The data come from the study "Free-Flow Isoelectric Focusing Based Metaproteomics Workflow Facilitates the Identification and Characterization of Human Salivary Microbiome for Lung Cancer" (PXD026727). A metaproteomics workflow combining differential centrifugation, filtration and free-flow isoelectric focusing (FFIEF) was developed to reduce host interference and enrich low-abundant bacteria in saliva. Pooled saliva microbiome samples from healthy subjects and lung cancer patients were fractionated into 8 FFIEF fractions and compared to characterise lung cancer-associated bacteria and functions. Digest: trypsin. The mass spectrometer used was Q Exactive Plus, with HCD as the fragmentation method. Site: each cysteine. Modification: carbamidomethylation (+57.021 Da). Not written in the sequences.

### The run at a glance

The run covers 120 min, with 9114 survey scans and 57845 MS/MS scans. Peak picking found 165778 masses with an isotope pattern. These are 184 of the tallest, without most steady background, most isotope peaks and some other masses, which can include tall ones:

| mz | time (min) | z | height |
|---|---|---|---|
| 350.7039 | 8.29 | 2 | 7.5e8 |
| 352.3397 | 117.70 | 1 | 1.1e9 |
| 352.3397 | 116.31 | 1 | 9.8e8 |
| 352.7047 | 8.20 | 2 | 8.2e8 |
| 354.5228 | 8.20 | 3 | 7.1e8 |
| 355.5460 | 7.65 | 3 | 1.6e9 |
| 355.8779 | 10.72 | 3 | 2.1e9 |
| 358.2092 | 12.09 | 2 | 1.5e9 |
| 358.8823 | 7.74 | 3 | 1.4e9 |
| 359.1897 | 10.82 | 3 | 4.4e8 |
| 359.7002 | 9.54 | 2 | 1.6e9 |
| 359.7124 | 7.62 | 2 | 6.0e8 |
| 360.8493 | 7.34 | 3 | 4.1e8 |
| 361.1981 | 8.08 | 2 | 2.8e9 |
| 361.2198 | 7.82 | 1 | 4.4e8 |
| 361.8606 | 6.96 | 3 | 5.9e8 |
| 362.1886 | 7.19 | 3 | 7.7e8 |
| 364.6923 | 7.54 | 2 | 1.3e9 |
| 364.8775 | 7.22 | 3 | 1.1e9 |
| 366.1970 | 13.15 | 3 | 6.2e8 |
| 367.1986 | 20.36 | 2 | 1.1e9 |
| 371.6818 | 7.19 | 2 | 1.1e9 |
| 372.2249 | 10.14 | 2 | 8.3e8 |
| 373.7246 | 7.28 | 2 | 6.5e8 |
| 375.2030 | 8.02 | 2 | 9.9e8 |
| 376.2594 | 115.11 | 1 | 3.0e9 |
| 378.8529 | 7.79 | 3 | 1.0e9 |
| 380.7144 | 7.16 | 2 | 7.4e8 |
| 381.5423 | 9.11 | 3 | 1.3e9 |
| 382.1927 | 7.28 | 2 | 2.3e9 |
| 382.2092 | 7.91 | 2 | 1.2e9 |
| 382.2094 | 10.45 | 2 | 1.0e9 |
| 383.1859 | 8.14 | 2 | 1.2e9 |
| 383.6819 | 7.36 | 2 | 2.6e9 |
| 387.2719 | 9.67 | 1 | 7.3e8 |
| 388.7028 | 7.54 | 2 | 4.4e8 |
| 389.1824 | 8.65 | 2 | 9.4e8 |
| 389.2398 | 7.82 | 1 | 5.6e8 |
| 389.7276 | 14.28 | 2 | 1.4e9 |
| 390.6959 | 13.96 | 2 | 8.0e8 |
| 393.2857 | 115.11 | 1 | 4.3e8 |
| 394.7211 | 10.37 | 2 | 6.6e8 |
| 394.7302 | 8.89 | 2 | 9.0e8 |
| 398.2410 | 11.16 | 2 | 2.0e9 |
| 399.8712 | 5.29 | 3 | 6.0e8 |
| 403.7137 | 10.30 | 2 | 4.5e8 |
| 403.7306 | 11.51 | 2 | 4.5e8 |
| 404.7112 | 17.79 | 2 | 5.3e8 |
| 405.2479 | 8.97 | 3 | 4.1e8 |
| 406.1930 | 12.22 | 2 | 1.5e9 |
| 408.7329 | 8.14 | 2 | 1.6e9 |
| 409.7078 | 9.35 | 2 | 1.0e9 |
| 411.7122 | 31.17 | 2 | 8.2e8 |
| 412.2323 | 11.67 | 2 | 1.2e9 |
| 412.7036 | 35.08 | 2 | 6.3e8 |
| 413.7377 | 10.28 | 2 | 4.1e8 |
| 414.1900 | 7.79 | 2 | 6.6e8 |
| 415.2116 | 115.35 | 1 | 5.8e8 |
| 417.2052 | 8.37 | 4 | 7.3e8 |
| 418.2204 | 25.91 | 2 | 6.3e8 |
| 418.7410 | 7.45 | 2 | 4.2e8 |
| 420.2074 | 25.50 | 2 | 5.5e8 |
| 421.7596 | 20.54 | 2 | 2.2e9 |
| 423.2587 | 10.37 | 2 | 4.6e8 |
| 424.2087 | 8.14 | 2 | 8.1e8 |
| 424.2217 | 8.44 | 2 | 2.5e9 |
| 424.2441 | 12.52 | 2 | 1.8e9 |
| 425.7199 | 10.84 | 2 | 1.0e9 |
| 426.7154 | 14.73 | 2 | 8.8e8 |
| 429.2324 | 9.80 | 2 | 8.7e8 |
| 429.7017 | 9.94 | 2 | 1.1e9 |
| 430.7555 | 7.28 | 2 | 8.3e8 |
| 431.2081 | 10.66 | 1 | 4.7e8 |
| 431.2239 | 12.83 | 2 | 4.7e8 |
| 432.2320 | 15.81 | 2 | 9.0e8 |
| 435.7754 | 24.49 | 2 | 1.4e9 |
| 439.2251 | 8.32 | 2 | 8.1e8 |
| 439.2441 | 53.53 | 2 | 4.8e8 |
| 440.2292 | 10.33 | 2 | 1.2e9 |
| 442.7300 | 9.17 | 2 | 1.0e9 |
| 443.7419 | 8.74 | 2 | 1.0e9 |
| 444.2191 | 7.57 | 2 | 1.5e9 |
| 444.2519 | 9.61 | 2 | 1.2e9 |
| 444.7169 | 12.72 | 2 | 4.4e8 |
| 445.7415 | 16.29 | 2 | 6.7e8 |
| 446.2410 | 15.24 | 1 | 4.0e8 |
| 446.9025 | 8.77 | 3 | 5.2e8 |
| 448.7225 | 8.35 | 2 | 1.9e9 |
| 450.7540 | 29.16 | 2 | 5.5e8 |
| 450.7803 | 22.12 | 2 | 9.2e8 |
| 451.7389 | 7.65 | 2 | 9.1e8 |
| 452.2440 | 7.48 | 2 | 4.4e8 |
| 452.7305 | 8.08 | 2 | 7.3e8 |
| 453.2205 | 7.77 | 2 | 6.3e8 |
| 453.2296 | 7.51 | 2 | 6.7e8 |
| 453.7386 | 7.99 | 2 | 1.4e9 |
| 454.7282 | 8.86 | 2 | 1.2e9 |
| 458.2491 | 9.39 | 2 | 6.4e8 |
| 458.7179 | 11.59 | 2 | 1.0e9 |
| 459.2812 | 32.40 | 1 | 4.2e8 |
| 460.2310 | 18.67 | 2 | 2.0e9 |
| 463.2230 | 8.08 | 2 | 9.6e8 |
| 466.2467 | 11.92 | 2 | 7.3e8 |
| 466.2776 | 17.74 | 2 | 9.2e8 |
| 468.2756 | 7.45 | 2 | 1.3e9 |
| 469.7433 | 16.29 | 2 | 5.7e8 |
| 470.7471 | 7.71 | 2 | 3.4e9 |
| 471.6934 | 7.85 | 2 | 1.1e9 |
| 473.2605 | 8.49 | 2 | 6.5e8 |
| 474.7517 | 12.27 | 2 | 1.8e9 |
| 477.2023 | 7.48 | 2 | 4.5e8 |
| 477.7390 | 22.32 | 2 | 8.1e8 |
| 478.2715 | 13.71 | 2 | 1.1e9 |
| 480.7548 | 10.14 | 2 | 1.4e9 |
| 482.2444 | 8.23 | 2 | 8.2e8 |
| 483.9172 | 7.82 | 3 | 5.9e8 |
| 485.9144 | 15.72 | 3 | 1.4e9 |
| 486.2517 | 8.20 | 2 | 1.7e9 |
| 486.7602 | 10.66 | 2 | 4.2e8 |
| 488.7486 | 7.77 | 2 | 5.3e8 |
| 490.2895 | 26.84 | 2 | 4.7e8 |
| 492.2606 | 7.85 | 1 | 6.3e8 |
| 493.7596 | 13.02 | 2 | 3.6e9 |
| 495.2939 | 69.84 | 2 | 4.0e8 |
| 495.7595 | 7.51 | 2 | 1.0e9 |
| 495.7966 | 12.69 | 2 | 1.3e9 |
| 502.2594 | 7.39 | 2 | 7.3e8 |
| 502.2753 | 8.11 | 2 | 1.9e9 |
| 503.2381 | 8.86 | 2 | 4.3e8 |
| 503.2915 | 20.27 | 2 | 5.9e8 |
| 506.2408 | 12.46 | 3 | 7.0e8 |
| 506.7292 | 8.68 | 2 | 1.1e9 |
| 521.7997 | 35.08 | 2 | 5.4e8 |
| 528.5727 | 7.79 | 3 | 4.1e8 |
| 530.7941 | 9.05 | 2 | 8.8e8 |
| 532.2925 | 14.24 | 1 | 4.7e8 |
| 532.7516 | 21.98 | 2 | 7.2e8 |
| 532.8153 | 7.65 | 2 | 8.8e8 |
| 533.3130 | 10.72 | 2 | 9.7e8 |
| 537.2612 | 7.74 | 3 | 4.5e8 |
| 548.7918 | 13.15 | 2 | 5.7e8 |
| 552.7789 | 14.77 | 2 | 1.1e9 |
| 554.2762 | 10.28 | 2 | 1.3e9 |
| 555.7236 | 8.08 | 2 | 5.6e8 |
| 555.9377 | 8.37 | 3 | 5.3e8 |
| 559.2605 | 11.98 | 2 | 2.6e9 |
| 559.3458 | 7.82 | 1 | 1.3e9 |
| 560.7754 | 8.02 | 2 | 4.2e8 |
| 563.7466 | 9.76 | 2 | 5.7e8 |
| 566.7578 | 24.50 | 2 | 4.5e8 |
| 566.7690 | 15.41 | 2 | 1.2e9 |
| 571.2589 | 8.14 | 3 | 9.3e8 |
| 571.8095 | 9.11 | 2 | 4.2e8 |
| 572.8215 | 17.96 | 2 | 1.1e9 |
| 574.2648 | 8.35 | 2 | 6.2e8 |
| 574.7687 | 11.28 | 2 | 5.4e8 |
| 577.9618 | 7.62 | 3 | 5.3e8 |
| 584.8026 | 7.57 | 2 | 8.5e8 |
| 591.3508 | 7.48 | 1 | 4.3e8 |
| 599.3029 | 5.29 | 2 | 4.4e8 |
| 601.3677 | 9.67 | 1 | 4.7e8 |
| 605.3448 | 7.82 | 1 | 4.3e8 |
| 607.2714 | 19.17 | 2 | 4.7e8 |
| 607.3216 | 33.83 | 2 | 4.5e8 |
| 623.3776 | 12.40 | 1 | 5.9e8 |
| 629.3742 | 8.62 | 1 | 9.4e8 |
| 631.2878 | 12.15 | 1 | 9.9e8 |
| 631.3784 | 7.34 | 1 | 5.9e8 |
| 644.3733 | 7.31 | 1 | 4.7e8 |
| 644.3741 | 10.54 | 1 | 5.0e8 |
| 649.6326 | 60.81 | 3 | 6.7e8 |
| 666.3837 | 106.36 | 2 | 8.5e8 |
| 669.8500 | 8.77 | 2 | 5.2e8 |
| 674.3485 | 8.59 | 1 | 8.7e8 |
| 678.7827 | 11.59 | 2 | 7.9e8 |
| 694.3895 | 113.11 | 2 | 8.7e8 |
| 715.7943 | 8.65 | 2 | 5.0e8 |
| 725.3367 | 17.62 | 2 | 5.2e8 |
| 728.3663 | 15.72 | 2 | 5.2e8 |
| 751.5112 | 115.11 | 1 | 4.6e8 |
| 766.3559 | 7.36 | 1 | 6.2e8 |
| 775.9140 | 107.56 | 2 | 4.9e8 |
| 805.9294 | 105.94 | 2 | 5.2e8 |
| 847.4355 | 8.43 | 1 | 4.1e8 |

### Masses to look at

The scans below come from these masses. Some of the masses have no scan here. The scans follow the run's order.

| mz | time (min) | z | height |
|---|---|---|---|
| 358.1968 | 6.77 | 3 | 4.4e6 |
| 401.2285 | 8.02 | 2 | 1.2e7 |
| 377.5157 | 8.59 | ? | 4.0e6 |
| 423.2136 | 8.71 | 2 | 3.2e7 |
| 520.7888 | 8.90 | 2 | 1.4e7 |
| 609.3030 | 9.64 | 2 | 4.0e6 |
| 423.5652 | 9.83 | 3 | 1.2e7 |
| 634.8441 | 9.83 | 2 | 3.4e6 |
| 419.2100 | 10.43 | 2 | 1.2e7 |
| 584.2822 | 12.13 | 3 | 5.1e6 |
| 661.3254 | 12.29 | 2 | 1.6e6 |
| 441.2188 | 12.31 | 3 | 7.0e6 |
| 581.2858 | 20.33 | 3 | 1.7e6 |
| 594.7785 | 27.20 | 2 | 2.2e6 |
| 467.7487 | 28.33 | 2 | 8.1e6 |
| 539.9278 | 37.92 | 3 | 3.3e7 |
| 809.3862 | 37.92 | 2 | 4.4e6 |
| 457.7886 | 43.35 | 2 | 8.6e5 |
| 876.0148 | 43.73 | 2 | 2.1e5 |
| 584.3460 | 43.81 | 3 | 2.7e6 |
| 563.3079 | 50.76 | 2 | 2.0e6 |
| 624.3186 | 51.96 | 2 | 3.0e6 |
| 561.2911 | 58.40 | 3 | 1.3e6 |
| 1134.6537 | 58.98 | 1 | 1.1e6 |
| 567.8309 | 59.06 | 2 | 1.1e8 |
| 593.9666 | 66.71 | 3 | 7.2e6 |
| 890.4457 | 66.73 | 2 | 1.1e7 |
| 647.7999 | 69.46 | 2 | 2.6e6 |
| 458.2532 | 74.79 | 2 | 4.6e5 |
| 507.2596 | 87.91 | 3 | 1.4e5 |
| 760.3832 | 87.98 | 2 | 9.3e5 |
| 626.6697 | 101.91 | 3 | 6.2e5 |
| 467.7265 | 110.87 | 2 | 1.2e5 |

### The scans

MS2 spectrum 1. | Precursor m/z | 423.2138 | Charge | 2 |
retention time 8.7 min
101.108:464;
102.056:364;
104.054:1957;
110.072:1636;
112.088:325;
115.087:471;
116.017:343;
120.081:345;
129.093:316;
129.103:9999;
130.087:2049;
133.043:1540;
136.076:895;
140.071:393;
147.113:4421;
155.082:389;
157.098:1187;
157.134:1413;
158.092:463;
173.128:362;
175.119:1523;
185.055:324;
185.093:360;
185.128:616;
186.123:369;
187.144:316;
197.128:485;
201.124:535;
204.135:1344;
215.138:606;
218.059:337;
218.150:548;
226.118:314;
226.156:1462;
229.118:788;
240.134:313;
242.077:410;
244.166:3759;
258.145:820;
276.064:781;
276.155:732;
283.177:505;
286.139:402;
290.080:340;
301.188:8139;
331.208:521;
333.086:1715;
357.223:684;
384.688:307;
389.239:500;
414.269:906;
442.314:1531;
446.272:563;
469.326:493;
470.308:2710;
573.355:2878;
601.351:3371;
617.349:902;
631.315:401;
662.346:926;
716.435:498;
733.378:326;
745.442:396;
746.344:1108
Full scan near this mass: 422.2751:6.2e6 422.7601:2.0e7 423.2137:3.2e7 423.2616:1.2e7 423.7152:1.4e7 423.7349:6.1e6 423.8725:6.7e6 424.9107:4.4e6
Assigned peaks: 101.11 is immonium K | 129.10 is a2 | 130.09 is y1-NH3 | 133.04 is immonium C(cam) | 147.11 is y1 | 157.10 is b2 | 186.12 is y2-H2O | 204.14 is y2 | 283.18 is y3-H2O | 301.19 is y3 | 333.09 is internal-GCD | 414.27 is y4
Assignment: VGCDLPGK
Confidence in the match: 99%

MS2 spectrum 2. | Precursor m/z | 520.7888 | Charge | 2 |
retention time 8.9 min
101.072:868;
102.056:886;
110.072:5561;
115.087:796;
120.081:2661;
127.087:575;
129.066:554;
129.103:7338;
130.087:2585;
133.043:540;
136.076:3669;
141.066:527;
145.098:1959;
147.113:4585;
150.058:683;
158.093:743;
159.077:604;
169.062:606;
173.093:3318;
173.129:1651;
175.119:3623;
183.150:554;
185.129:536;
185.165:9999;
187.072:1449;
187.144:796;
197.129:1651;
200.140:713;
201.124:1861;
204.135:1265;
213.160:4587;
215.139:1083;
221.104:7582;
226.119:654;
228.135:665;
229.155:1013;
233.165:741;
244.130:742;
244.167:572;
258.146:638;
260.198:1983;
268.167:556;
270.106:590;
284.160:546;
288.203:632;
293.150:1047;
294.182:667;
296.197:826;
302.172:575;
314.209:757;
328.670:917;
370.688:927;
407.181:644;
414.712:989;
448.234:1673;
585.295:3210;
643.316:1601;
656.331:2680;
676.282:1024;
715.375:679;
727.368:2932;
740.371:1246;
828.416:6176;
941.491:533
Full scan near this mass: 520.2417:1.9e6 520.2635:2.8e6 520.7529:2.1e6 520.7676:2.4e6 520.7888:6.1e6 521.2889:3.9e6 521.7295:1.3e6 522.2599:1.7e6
Assigned peaks: 110.07 is immonium H | 133.04 is immonium C(cam) | 145.10 is internal-TA-CO | 158.09 is y1-NH3 | 173.09 is internal-TA | 175.12 is y1 | 185.17 is a2 | 187.14 is internal-LT-CO | 197.13 is internal-LT-H2O | 213.16 is b2 | 215.14 is internal-LT | 226.12 is internal-TAA-H2O | 244.13 is internal-TAA | 288.20 is y2 | 293.15 is y4++ | 296.20 is b3-H2O | 314.21 is b3 | 328.67 is y5++ | 414.71 is y7++ | 448.23 is y3 | 585.30 is y4 | 656.33 is y5 | 727.37 is y6 | 828.42 is y7 | 941.49 is y8
Assignment: VLTAAHCLR
Confidence in the match: 99%

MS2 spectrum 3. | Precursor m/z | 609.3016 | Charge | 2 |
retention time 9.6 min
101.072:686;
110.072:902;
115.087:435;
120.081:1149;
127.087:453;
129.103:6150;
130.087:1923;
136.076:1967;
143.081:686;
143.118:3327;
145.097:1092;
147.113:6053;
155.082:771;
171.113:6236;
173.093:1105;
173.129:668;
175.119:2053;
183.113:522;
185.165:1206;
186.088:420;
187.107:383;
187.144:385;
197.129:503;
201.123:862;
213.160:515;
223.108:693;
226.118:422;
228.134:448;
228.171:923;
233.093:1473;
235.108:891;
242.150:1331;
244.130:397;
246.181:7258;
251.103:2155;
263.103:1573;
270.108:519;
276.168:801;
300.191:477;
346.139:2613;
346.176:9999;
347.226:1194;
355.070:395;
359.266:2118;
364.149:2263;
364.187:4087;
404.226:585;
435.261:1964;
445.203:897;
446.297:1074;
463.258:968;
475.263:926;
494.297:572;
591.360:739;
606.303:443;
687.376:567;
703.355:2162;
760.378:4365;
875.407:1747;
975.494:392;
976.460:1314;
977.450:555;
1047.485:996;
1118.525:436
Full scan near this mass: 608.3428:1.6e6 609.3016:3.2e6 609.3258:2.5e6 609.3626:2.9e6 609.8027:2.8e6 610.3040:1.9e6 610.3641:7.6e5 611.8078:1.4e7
Assigned peaks: 101.07 is immonium Q | 143.12 is a2 | 171.11 is b2 | 175.12 is y1 | 226.12 is internal-AAT-H2O | 242.15 is b3 | 244.13 is internal-AAT | 270.11 is internal-DGP | 276.17 is y2 | 404.23 is y3 | 475.26 is y4 | 606.30 is y5 | 703.36 is y6 | 760.38 is y7 | 875.41 is y8 | 976.46 is y9 | 977.45 is y9 M+1 | 1047.49 is y10 | 1118.53 is y11
Assignment: VAATDGPMAQTR
Confidence in the match: 99%

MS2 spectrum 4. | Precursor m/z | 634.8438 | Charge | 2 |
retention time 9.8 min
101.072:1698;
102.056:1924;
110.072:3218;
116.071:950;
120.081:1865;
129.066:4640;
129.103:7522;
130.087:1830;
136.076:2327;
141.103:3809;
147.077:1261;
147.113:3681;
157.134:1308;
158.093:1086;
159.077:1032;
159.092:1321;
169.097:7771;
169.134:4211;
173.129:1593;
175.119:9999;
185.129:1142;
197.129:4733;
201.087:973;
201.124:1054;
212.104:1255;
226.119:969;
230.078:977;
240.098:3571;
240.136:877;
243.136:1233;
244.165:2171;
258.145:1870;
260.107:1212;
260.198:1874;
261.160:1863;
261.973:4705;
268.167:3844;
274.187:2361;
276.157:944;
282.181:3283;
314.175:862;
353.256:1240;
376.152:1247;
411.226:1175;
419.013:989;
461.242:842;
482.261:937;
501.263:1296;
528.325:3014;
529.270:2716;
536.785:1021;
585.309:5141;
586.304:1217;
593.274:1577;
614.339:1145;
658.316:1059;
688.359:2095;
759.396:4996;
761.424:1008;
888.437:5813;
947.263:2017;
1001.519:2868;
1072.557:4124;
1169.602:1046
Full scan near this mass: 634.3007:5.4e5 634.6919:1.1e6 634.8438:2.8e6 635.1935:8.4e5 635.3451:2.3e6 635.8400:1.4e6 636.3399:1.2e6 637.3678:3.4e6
Assigned peaks: 101.07 is immonium Q | 102.06 is immonium E | 158.09 is y1-NH3 | 169.13 is a2 | 175.12 is y1 | 197.13 is b2 | 268.17 is b3 | 282.18 is internal-PAL | 314.18 is internal-ALE | 411.23 is internal-PALE | 482.26 is internal-PALEA | 501.26 is y8++ | 528.33 is y4 | 536.79 is y9++ | 585.31 is y10++ | 688.36 is y5 | 759.40 is y6 | 888.44 is y7 | 1001.52 is y8 | 1072.56 is y9 | 1169.60 is y10
Assignment: VPALEACPQKR
Confidence in the match: 99%

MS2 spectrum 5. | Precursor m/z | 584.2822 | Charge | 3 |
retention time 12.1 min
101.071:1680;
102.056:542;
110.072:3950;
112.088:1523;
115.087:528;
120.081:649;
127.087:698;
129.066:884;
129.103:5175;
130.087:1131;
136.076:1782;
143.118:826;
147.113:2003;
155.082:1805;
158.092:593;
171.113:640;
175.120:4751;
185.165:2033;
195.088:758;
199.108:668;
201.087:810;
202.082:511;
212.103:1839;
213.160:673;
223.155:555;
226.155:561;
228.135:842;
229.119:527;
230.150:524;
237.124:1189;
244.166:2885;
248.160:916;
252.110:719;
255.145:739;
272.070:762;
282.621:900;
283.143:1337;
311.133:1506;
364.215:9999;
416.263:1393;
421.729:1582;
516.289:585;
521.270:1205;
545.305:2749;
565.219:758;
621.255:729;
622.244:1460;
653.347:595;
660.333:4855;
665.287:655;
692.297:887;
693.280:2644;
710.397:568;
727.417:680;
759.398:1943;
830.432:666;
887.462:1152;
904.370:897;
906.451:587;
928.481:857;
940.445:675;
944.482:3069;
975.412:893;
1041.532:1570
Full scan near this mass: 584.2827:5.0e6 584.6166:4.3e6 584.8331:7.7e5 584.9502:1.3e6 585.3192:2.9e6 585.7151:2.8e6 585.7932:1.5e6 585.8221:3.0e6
Assigned peaks: 101.07 is a1 | 102.06 is immonium E | 110.07 is immonium H | 112.09 is immonium R-NH3 | 127.09 is internal-PG-CO | 129.07 is internal-GA | 143.12 is internal-AV-CO | 155.08 is internal-PG | 158.09 is y1-NH3 | 171.11 is internal-AV | 175.12 is y1 | 195.09 is internal-GH | 212.10 is internal-PGG | 228.14 is internal-GAV | 252.11 is internal-GHG | 272.07 is b2-NH3 | 282.62 is b5-H2O++ | 283.14 is internal-GAPG | 311.13 is b6-H2O++ | 416.26 is y3 | 521.27 is y10++ | 545.31 is y4 | 565.22 is b5-NH3 | 621.26 is b6-H2O | 622.24 is b6-NH3 | 660.33 is y5 | 692.30 is b7-H2O | 693.28 is b7-NH3 | 759.40 is y6 | 830.43 is y7 | 887.46 is y8 | 904.37 is b10-NH3 | 944.48 is y9 | 975.41 is b11-NH3 | 1041.53 is y10
Assignment: QCVGHGAPGGAVDEQLR
Confidence in the match: 99%

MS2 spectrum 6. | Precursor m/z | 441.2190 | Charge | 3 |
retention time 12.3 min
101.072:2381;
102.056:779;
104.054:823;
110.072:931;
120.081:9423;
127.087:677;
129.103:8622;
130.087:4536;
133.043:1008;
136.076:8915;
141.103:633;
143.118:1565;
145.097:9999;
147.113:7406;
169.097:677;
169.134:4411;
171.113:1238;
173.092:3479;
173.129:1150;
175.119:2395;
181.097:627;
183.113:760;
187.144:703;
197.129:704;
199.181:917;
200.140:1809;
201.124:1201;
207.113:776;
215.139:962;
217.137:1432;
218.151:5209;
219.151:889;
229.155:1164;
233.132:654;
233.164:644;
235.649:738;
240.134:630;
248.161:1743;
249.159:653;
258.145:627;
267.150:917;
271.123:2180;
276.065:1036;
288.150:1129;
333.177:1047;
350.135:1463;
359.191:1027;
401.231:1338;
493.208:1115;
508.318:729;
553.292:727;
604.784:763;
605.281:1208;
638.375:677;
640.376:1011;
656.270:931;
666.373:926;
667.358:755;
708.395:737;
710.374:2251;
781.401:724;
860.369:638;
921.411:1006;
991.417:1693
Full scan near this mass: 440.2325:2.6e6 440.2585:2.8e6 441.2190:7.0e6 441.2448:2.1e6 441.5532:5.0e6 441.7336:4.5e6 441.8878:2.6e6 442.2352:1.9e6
Assigned peaks: 104.05 is immonium M | 129.10 is y1-H2O | 130.09 is y1-NH3 | 133.04 is immonium C(cam) | 136.08 is immonium Y | 147.11 is y1 | 200.14 is y2-H2O | 201.12 is b3++ | 217.14 is a2 | 218.15 is y2 | 219.15 is y2 M+1 | 333.18 is y3 | 401.23 is b3 | 493.21 is y4 | 604.78 is y10++ | 638.38 is a6 | 656.27 is y5 | 666.37 is b6 | 921.41 is y8
Assignment: LMRPPAYCDAK
Confidence in the match: 99%

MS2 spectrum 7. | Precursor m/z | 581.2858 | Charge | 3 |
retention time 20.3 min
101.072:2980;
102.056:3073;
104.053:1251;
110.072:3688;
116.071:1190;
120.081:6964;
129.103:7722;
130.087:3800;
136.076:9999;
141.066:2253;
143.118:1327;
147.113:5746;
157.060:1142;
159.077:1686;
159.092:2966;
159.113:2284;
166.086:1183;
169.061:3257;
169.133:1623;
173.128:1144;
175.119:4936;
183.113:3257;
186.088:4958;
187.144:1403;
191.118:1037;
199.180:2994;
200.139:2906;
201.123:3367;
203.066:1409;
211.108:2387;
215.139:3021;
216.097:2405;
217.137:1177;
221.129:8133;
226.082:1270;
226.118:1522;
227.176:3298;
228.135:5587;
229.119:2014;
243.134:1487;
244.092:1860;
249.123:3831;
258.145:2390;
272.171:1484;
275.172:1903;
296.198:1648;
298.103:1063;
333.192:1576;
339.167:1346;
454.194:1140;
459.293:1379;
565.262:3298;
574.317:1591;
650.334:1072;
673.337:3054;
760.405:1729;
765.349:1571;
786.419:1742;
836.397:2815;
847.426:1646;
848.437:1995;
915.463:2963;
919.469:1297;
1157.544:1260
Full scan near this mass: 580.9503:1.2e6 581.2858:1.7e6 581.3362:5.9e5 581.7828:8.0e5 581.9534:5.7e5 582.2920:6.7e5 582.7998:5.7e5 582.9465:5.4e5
Assigned peaks: 102.06 is immonium E | 110.07 is immonium H | 136.08 is immonium Y | 175.12 is y1 | 200.14 is a2 | 211.11 is b2-NH3 | 228.14 is b2 | 272.17 is y2 | 650.33 is y5 | 765.35 is y6 | 836.40 is y7 | 1157.54 is y10
Assignment: LNIENPSHADTYNPR with an M+1 precursor
Confidence in the match: 99%

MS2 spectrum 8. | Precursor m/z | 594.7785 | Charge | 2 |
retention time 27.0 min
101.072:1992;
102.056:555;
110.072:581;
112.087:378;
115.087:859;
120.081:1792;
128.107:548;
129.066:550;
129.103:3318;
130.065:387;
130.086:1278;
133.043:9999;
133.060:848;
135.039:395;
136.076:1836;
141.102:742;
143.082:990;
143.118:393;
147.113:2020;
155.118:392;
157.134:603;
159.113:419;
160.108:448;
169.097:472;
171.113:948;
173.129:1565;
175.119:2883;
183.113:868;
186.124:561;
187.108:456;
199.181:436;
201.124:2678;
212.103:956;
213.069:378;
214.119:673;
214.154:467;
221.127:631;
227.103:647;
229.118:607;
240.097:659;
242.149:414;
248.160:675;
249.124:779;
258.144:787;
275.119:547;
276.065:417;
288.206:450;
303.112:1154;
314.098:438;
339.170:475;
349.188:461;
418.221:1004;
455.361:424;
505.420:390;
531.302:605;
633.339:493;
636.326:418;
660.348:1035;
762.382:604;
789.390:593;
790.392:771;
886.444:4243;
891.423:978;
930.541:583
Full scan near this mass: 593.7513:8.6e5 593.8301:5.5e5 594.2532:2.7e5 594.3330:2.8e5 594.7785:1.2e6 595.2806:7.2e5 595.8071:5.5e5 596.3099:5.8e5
Assigned peaks: 102.06 is immonium E | 112.09 is immonium R-NH3 | 115.09 is a2 | 133.04 is immonium C(cam) | 143.08 is b2 | 175.12 is y1 | 275.12 is a3 | 303.11 is b3 | 418.22 is y3 | 531.30 is y4 | 660.35 is y5 | 789.39 is y6 | 886.44 is y7
Assignment: AACPEEIGWR
Confidence in the match: 99%

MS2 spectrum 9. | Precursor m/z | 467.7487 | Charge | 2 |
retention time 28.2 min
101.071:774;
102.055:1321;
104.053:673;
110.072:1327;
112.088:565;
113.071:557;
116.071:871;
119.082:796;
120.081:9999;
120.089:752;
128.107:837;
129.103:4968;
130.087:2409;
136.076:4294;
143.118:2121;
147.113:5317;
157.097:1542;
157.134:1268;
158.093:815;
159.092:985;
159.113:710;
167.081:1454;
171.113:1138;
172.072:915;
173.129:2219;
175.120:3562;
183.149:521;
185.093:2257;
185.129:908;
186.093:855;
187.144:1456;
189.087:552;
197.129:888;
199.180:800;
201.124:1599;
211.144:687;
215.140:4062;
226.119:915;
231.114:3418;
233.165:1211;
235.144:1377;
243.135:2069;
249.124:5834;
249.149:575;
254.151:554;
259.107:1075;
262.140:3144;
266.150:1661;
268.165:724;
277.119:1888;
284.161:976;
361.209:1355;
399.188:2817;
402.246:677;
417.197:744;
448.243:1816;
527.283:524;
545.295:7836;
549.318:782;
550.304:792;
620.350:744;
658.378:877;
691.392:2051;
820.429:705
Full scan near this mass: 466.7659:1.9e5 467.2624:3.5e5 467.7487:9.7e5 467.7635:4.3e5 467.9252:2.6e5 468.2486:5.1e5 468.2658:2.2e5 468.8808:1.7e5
Assigned peaks: 102.06 is a1 | 120.08 is immonium F | 129.10 is y1-H2O | 130.09 is y1-NH3 | 147.11 is y1 | 249.12 is a2 | 259.11 is b2-H2O | 262.14 is y2 | 266.15 is internal-PSV-H2O | 277.12 is b2 | 284.16 is internal-PSV | 361.21 is y3 | 399.19 is internal-PSVD | 448.24 is y4 | 527.28 is y5-H2O | 545.30 is y5 | 658.38 is y6
Assignment: EFIPSVDK
Confidence in the match: 99%

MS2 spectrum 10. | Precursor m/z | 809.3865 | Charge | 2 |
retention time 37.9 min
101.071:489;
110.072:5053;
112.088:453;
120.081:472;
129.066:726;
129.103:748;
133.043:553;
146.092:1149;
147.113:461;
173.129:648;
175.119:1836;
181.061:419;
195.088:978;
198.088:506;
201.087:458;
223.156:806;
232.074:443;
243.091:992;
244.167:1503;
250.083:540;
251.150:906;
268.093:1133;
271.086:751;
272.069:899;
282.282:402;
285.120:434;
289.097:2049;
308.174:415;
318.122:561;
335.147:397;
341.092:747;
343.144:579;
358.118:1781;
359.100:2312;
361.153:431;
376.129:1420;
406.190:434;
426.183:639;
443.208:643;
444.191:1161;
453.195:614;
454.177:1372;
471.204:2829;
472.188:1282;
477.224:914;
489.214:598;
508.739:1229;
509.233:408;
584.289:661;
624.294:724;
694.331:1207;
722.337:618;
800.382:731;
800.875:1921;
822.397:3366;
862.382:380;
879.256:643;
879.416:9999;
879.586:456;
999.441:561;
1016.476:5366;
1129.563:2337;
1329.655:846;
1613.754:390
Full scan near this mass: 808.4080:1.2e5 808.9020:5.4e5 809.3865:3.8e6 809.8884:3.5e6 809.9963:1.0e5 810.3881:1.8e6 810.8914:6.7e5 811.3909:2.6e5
Assigned peaks: 101.07 is a1 | 110.07 is immonium H | 112.09 is immonium R-NH3 | 120.08 is immonium F | 133.04 is immonium C(cam) | 175.12 is y1 | 195.09 is internal-HG | 223.16 is internal-LH-CO | 232.07 is internal-AC | 251.15 is internal-LH | 271.09 is b2-H2O | 272.07 is b2-NH3 | 289.10 is b2 | 308.17 is internal-LHG | 318.12 is y2-NH3 | 335.15 is y2 | 343.14 is internal-CSI-H2O | 358.12 is b3-H2O | 359.10 is b3-NH3 | 361.15 is internal-CSI | 376.13 is b3 | 406.19 is y3 | 471.20 is b4-H2O | 472.19 is b4-NH3 | 477.22 is y4 | 489.21 is b4 | 508.74 is y9++ | 509.23 is y9++ M+1 | 584.29 is b5-H2O | 624.29 is y5 | 722.34 is b13++ | 800.38 is prec-H2O++ | 800.88 is prec-NH3++ | 822.40 is y7 | 862.38 is y8-NH3 | 879.42 is y8 | 999.44 is y9-NH3 | 1016.48 is y9 | 1129.56 is y10
Assignment: QCSILHGPTFAACR
Confidence in the match: 99%

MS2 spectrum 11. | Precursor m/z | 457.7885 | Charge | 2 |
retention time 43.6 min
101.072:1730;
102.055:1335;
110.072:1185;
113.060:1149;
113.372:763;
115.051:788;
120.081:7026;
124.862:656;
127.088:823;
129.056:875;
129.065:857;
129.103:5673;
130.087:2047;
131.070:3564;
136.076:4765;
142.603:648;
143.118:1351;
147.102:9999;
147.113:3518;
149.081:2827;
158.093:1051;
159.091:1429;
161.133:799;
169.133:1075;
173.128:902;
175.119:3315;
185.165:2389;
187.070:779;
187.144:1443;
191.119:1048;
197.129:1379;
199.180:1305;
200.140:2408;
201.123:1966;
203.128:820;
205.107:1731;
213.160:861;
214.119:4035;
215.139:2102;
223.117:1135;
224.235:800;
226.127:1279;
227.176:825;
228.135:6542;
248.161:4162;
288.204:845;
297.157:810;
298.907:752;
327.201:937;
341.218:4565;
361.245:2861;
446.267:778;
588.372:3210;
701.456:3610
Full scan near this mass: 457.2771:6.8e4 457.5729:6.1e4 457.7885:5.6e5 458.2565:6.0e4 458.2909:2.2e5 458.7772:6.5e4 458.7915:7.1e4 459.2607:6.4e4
Assigned peaks: 129.10 is y1-H2O | 130.09 is y1-NH3 | 147.11 is y1 | 214.12 is b2 | 248.16 is y2 | 327.20 is b3 | 341.22 is internal-LNI | 361.25 is y3 | 588.37 is y5 | 701.46 is y6
Assignment: NVLNIITK
Confidence in the match: 99%

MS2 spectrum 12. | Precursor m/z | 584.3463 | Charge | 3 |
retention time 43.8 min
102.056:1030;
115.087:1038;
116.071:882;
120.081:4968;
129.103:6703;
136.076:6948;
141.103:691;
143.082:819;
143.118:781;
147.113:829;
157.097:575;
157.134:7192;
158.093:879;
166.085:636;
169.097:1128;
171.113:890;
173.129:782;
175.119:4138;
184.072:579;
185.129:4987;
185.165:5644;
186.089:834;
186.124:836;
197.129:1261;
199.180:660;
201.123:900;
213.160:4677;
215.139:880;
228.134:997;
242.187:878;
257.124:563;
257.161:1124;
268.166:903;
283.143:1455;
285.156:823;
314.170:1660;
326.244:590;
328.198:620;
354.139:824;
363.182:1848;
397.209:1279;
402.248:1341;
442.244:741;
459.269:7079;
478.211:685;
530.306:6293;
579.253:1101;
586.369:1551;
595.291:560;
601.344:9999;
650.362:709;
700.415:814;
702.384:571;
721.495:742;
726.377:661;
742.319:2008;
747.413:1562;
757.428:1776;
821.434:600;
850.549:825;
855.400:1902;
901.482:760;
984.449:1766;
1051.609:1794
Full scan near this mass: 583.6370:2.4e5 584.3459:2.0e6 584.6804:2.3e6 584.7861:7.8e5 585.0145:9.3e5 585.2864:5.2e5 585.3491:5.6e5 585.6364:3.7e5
Assigned peaks: 102.06 is immonium E | 115.09 is internal-AA-CO | 129.10 is internal-GV-CO | 141.10 is internal-PA-CO | 143.08 is internal-AA | 143.12 is internal-AV-CO | 157.10 is internal-GV | 158.09 is y1-NH3 | 169.10 is internal-PA | 171.11 is internal-AV | 175.12 is y1 | 185.17 is a2 | 186.09 is internal-AGG | 213.16 is b2 | 228.13 is internal-GVA | 242.19 is internal-LK | 257.12 is internal-AAGG | 257.16 is y2-NH3 | 268.17 is internal-PAV | 285.16 is internal-GGAV | 326.24 is b3 | 328.20 is y3-NH3 | 397.21 is internal-PAVE | 402.25 is y4 | 442.24 is y5-NH3 | 459.27 is y5 | 530.31 is y6 | 601.34 is y7 | 700.42 is y8 | 721.50 is b7 | 757.43 is y9 | 850.55 is b8 | 901.48 is y11 | 1051.61 is b11
Assignment: VLLKPAVEGSGVAAGGAVR
Confidence in the match: 99%

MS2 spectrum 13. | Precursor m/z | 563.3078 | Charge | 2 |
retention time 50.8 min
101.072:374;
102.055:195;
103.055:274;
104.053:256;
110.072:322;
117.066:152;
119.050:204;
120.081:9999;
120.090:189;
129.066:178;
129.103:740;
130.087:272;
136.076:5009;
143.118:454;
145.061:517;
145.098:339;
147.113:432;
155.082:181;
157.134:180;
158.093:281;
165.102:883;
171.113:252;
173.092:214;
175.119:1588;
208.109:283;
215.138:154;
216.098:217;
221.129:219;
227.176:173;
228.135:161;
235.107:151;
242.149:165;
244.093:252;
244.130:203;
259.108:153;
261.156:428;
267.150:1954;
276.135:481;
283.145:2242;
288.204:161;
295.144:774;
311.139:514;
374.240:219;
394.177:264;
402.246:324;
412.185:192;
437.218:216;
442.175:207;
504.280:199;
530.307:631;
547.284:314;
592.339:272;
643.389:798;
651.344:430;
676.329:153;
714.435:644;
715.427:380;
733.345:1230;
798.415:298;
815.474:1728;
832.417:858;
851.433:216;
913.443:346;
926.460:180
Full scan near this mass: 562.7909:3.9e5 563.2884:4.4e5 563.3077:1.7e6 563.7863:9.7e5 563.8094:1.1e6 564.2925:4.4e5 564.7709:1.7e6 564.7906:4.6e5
Assigned peaks: 101.07 is immonium Q | 120.08 is immonium F | 136.08 is immonium Y | 145.10 is internal-TA-CO | 155.08 is internal-TA-H2O | 158.09 is y1-NH3 | 173.09 is internal-TA | 175.12 is y1 | 228.14 is internal-NL | 242.15 is internal-IQ | 283.15 is a2 | 288.20 is y2 | 311.14 is b2 | 394.18 is b3-H2O | 402.25 is y3 | 412.19 is b3 | 530.31 is y4 | 643.39 is y5 | 815.47 is y7
Assignment: YFTAIQNLR
Confidence in the match: 99%

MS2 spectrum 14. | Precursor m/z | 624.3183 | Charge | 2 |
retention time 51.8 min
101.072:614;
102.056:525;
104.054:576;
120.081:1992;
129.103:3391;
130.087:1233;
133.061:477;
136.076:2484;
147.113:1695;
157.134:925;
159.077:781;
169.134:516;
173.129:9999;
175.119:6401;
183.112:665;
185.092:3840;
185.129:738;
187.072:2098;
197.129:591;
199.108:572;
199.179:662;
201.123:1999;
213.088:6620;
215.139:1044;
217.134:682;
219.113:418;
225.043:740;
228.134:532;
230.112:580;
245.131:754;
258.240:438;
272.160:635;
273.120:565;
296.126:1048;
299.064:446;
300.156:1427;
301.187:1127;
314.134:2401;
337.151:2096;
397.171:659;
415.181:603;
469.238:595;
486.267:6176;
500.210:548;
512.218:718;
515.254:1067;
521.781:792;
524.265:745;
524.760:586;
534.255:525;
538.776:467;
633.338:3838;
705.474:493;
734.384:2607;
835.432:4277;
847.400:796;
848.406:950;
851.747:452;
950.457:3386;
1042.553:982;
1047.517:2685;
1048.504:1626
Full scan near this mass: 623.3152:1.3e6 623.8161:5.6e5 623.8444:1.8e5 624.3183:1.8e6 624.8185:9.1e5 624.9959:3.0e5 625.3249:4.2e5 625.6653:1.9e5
Assigned peaks: 120.08 is immonium F | 169.13 is internal-PV-CO | 173.13 is a2 | 175.12 is y1 | 183.11 is b2-H2O | 185.09 is internal-PD-CO | 197.13 is internal-PV | 201.12 is b2 | 213.09 is internal-PD | 217.13 is internal-FP-CO | 245.13 is internal-FP | 273.12 is y2-NH3 | 296.13 is internal-PDT-H2O | 314.13 is internal-PDT | 415.18 is internal-PDTT | 469.24 is y4-NH3 | 486.27 is y4 | 515.25 is y9-H2O++ | 524.27 is y9++ | 524.76 is y9++ M+1 | 633.34 is y5 | 734.38 is y6 | 835.43 is y7 | 950.46 is y8 | 1047.52 is y9 | 1048.50 is y9 M+1
Assignment: SLPDTTFPVDR
Confidence in the match: 99%

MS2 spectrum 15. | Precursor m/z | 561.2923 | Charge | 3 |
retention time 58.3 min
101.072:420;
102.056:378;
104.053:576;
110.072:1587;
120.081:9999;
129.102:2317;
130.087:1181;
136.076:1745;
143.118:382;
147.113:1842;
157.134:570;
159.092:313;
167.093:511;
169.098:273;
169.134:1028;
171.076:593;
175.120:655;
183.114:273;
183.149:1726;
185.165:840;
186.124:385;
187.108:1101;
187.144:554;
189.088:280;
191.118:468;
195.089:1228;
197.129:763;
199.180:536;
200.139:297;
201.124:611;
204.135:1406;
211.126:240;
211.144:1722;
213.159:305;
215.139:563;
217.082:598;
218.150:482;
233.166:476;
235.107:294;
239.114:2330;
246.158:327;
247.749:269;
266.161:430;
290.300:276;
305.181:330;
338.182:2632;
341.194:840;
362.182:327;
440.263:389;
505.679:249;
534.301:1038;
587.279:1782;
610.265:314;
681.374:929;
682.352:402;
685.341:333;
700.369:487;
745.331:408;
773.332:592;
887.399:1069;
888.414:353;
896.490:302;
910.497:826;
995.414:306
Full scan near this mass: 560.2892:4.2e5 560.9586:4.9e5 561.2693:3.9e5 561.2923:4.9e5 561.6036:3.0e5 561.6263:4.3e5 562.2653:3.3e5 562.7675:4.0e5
Assigned peaks: 104.05 is immonium M | 110.07 is immonium H | 120.08 is immonium F | 129.10 is y1-H2O | 130.09 is y1-NH3 | 147.11 is y1 | 167.09 is internal-GH-CO | 169.13 is internal-VP-CO | 183.11 is internal-IS-H2O | 195.09 is internal-GH | 197.13 is internal-VP | 201.12 is internal-IS | 239.11 is b2 | 266.16 is y2-H2O | 338.18 is b3 | 341.19 is y3 | 440.26 is y4 | 534.30 is b5 | 681.37 is b6 | 685.34 is y6 | 887.40 is y8 | 888.41 is y8 M+1
Assignment: THVPVFISDNMVGHK with an M+1 precursor
Confidence in the match: 99%

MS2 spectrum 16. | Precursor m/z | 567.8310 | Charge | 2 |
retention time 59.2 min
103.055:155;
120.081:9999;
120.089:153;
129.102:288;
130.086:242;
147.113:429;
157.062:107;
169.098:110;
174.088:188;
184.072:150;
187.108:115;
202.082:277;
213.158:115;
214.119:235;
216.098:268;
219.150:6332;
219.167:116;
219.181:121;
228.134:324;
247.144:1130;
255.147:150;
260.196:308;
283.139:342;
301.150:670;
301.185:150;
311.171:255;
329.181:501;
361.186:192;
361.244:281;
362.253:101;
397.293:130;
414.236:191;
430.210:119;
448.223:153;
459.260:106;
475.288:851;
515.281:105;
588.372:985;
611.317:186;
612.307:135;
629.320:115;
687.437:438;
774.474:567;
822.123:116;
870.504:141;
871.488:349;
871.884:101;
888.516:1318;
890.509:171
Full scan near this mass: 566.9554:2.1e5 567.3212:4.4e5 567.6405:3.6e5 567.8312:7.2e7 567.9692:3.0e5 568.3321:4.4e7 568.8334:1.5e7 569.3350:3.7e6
Assigned peaks: 120.08 is immonium F | 129.10 is y1-H2O | 130.09 is y1-NH3 | 147.11 is y1 | 169.10 is internal-SV-H2O | 174.09 is internal-NS-CO | 184.07 is internal-NS-H2O | 187.11 is internal-SV | 202.08 is internal-NS | 213.16 is internal-VI | 214.12 is internal-VN | 216.10 is internal-NT | 219.15 is a2 | 228.13 is internal-IN | 247.14 is b2 | 260.20 is y2 | 283.14 is internal-VNS-H2O | 301.15 is internal-VNS | 311.17 is internal-INT-H2O | 329.18 is internal-INT | 361.19 is b3 | 361.24 is y3 | 362.25 is y3 M+1 | 414.24 is internal-NSVI | 430.21 is b4-H2O | 448.22 is b4 | 475.29 is y4 | 588.37 is y5 | 687.44 is y6 | 774.47 is y7 | 870.50 is y8-H2O | 871.49 is y8-NH3 | 888.52 is y8
Assignment: FVNSVINTLK
Confidence in the match: 99%

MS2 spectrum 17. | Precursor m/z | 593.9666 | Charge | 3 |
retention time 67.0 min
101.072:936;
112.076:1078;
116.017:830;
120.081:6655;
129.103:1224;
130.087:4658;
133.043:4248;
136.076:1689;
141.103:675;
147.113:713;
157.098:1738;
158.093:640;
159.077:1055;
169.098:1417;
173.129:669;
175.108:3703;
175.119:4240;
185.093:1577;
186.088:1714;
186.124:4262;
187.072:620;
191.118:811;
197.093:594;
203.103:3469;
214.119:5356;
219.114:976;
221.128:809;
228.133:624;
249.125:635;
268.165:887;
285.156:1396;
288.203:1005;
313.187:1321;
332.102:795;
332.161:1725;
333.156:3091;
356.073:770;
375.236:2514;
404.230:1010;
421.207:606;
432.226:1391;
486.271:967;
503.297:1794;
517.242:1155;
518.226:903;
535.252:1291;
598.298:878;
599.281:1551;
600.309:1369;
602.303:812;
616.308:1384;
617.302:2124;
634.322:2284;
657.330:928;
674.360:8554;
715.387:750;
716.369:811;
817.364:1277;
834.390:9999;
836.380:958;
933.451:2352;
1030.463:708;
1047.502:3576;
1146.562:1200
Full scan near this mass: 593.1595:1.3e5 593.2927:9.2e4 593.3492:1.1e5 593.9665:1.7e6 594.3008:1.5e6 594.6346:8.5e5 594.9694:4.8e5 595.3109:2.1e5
Assigned peaks: 101.07 is immonium Q | 120.08 is immonium F | 133.04 is immonium C(cam) | 158.09 is y1-NH3 | 175.11 is a2 | 175.12 is y1 | 185.09 is b2-H2O | 186.09 is internal-AN | 186.12 is internal-NV-CO | 191.12 is internal-FA-CO | 203.10 is b2 | 214.12 is internal-NV | 219.11 is internal-FA | 221.13 is internal-TF-CO | 249.13 is internal-TF | 285.16 is internal-ANV | 288.20 is y2 | 313.19 is internal-NVV | 332.10 is internal-CGN | 332.16 is b3-H2O | 333.16 is internal-FAN | 375.24 is y3 | 421.21 is b4 | 432.23 is internal-FANV | 486.27 is y4-NH3 | 503.30 is y4 | 517.24 is b5-H2O | 518.23 is b5-NH3 | 535.25 is b5 | 600.31 is y5-NH3 | 616.31 is b6-H2O | 634.32 is b6 | 657.33 is y6-NH3 | 674.36 is y6 | 716.37 is b7-NH3 | 817.36 is y7-NH3 | 834.39 is y7 | 933.45 is y8 | 1047.50 is y9 | 1146.56 is y10
Assignment: TTFANVVNVCGNQSIR
Confidence in the match: 99%

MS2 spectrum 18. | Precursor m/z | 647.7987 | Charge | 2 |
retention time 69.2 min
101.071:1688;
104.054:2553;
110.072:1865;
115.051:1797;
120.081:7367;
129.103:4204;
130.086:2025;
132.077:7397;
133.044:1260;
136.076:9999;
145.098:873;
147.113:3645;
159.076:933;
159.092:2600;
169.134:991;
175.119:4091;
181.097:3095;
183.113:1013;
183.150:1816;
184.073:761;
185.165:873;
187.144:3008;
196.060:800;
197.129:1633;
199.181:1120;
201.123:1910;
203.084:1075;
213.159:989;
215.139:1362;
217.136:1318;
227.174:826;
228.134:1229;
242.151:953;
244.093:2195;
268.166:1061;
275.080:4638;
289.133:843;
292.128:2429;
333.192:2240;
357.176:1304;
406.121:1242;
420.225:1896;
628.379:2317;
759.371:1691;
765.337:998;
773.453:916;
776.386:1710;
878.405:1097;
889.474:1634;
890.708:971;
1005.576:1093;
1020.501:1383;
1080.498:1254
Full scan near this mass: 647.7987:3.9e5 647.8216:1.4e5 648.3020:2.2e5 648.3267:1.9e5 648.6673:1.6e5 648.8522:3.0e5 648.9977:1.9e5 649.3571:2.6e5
Assigned peaks: 101.07 is immonium Q | 104.05 is immonium M | 129.10 is y1-H2O | 130.09 is y1-NH3 | 133.04 is immonium C(cam) | 147.11 is y1 | 159.09 is immonium W | 275.08 is b2 | 333.19 is y2 | 357.18 is internal-IQD | 406.12 is b3 | 420.23 is y3 | 759.37 is y6-NH3 | 776.39 is y6 | 889.47 is y7 | 1020.50 is y8
Assignment: NCMIQDLSWK
Confidence in the match: 99%

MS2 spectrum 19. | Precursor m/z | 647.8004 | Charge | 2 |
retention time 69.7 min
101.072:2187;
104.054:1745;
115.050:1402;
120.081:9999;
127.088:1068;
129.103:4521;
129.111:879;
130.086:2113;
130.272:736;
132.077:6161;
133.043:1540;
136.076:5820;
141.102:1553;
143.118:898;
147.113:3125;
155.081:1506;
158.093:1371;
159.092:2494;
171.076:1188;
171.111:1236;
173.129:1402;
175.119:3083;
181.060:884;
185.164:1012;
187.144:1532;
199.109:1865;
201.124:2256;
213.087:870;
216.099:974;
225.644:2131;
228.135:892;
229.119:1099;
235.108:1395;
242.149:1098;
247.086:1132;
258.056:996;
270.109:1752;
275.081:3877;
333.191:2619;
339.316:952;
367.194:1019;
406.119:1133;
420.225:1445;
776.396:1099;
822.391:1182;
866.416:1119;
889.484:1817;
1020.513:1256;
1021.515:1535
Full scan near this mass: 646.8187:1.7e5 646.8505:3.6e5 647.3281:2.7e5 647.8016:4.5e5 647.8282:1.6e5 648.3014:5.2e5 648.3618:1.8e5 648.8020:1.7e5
The same precursor as scan 18. Recurring here: that scan's b2, b3, y1, y2, y3, y6, y7 and y8.
Assigned peaks: 101.07 is immonium Q | 104.05 is immonium M | 129.10 is y1-H2O | 130.09 is y1-NH3 | 133.04 is immonium C(cam) | 147.11 is y1 | 159.09 is immonium W | 247.09 is a2 | 258.06 is b2-NH3 | 275.08 is b2 | 333.19 is y2 | 406.12 is b3 | 420.23 is y3 | 776.40 is y6 | 889.48 is y7 | 1020.51 is y8 | 1021.52 is y8 M+1
Assignment: NCMIQDLSWK
Confidence in the match: 99%

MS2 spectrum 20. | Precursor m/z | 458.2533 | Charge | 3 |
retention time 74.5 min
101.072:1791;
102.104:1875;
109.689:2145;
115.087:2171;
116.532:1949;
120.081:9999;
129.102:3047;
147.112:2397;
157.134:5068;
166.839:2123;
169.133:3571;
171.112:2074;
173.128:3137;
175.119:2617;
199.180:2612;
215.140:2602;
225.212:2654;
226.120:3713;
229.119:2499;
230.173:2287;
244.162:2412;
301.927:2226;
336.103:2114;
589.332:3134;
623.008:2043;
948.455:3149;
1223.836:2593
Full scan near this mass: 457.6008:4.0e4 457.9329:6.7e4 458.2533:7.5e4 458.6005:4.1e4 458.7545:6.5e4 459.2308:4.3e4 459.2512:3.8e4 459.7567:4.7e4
Assigned peaks: no ion series assigned
Assignment: unassigned

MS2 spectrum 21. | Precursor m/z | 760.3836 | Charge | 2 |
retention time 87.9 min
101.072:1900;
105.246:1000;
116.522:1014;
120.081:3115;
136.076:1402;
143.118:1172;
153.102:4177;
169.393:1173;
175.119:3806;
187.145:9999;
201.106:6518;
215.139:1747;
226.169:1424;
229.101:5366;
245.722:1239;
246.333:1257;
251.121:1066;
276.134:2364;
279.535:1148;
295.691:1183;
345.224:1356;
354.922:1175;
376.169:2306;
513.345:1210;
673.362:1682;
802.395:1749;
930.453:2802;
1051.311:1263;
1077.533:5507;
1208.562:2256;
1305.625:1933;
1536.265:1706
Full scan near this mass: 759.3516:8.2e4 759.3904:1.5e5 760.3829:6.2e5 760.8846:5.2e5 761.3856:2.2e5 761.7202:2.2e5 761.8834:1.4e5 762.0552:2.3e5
Assigned peaks: 101.07 is immonium Q | 120.08 is immonium F | 175.12 is y1 | 187.15 is a2 | 201.11 is internal-PM-CO | 215.14 is b2 | 229.10 is internal-PM | 276.13 is internal-FQ | 345.22 is y3 | 376.17 is internal-PMF | 673.36 is y6 | 802.40 is y7 | 930.45 is y8 | 1077.53 is y9 | 1208.56 is y10 | 1305.63 is y11
Assignment: TLPMFQEAQEAVR
Confidence in the match: 99%

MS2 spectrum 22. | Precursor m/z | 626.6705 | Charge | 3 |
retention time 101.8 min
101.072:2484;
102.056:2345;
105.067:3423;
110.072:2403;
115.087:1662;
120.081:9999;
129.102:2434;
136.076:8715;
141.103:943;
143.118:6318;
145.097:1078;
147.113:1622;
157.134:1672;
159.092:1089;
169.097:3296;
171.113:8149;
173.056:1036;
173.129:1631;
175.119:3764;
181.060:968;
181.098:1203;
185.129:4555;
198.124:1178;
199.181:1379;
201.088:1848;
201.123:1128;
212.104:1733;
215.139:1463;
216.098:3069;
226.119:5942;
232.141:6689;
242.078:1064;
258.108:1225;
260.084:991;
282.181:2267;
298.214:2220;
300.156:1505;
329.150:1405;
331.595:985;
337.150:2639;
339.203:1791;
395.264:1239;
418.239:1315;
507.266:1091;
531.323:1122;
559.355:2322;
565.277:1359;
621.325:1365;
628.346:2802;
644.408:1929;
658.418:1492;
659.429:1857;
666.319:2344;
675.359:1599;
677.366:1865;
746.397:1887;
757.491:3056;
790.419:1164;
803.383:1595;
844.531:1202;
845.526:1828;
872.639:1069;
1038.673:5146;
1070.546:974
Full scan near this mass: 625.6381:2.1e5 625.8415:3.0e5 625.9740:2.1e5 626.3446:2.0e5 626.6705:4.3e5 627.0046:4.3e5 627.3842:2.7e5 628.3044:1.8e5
Assigned peaks: 101.07 is immonium Q | 102.06 is immonium E | 110.07 is immonium H | 120.08 is immonium F | 143.12 is a2 | 171.11 is b2 | 175.12 is y1 | 232.14 is y2 | 300.16 is b3 | 329.15 is y3-H2O | 339.20 is internal-PQL | 507.27 is y9++ | 565.28 is y5 | 621.33 is b6-NH3 | 666.32 is y6 | 677.37 is y13++ | 803.38 is y7 | 1070.55 is y10
Assignment: VAEPQLGLGPLHTAFDGR
Confidence in the match: 99%

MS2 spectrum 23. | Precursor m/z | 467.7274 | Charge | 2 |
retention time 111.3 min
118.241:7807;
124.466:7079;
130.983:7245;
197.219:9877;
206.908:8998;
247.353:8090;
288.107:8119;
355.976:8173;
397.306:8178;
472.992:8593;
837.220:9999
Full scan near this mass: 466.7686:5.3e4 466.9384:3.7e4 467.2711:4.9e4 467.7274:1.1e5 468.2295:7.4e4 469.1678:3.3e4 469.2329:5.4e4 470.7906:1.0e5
Assigned peaks: no ion series assigned
Assignment: unidentified

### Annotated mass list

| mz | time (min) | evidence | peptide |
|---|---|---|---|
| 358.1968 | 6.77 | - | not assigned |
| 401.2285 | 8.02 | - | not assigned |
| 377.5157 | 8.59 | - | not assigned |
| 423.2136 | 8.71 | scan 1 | VGCDLPGK |
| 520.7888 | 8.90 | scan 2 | VLTAAHCLR |
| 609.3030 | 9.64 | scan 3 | VAATDGPMAQTR |
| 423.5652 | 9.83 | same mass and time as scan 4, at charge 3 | VPALEACPQKR |
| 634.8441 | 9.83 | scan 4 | VPALEACPQKR |
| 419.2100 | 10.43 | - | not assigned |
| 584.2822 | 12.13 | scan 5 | QCVGHGAPGGAVDEQLR |
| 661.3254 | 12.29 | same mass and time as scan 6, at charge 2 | LMRPPAYCDAK |
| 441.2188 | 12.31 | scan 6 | LMRPPAYCDAK |
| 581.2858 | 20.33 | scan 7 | LNIENPSHADTYNPR with an M+1 precursor |
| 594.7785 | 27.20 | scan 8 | AACPEEIGWR |
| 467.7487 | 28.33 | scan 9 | EFIPSVDK |
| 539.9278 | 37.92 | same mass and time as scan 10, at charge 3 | QCSILHGPTFAACR |
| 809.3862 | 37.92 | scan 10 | QCSILHGPTFAACR |
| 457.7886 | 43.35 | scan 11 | NVLNIITK |
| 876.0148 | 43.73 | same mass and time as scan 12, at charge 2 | VLLKPAVEGSGVAAGGAVR |
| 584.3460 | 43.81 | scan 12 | VLLKPAVEGSGVAAGGAVR |
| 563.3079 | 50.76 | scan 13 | YFTAIQNLR |
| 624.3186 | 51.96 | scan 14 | SLPDTTFPVDR |
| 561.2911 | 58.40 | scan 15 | THVPVFISDNMVGHK with an M+1 precursor |
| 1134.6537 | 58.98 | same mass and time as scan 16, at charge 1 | FVNSVINTLK |
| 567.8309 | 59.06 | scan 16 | FVNSVINTLK |
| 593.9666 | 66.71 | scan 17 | TTFANVVNVCGNQSIR |
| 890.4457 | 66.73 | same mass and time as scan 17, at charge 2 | TTFANVVNVCGNQSIR |
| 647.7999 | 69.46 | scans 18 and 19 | NCMIQDLSWK |
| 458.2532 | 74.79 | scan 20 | not assigned |
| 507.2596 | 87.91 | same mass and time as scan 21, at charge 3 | TLPMFQEAQEAVR |
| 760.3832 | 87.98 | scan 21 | TLPMFQEAQEAVR |
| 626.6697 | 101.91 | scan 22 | VAEPQLGLGPLHTAFDGR |
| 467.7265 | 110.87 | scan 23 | not assigned |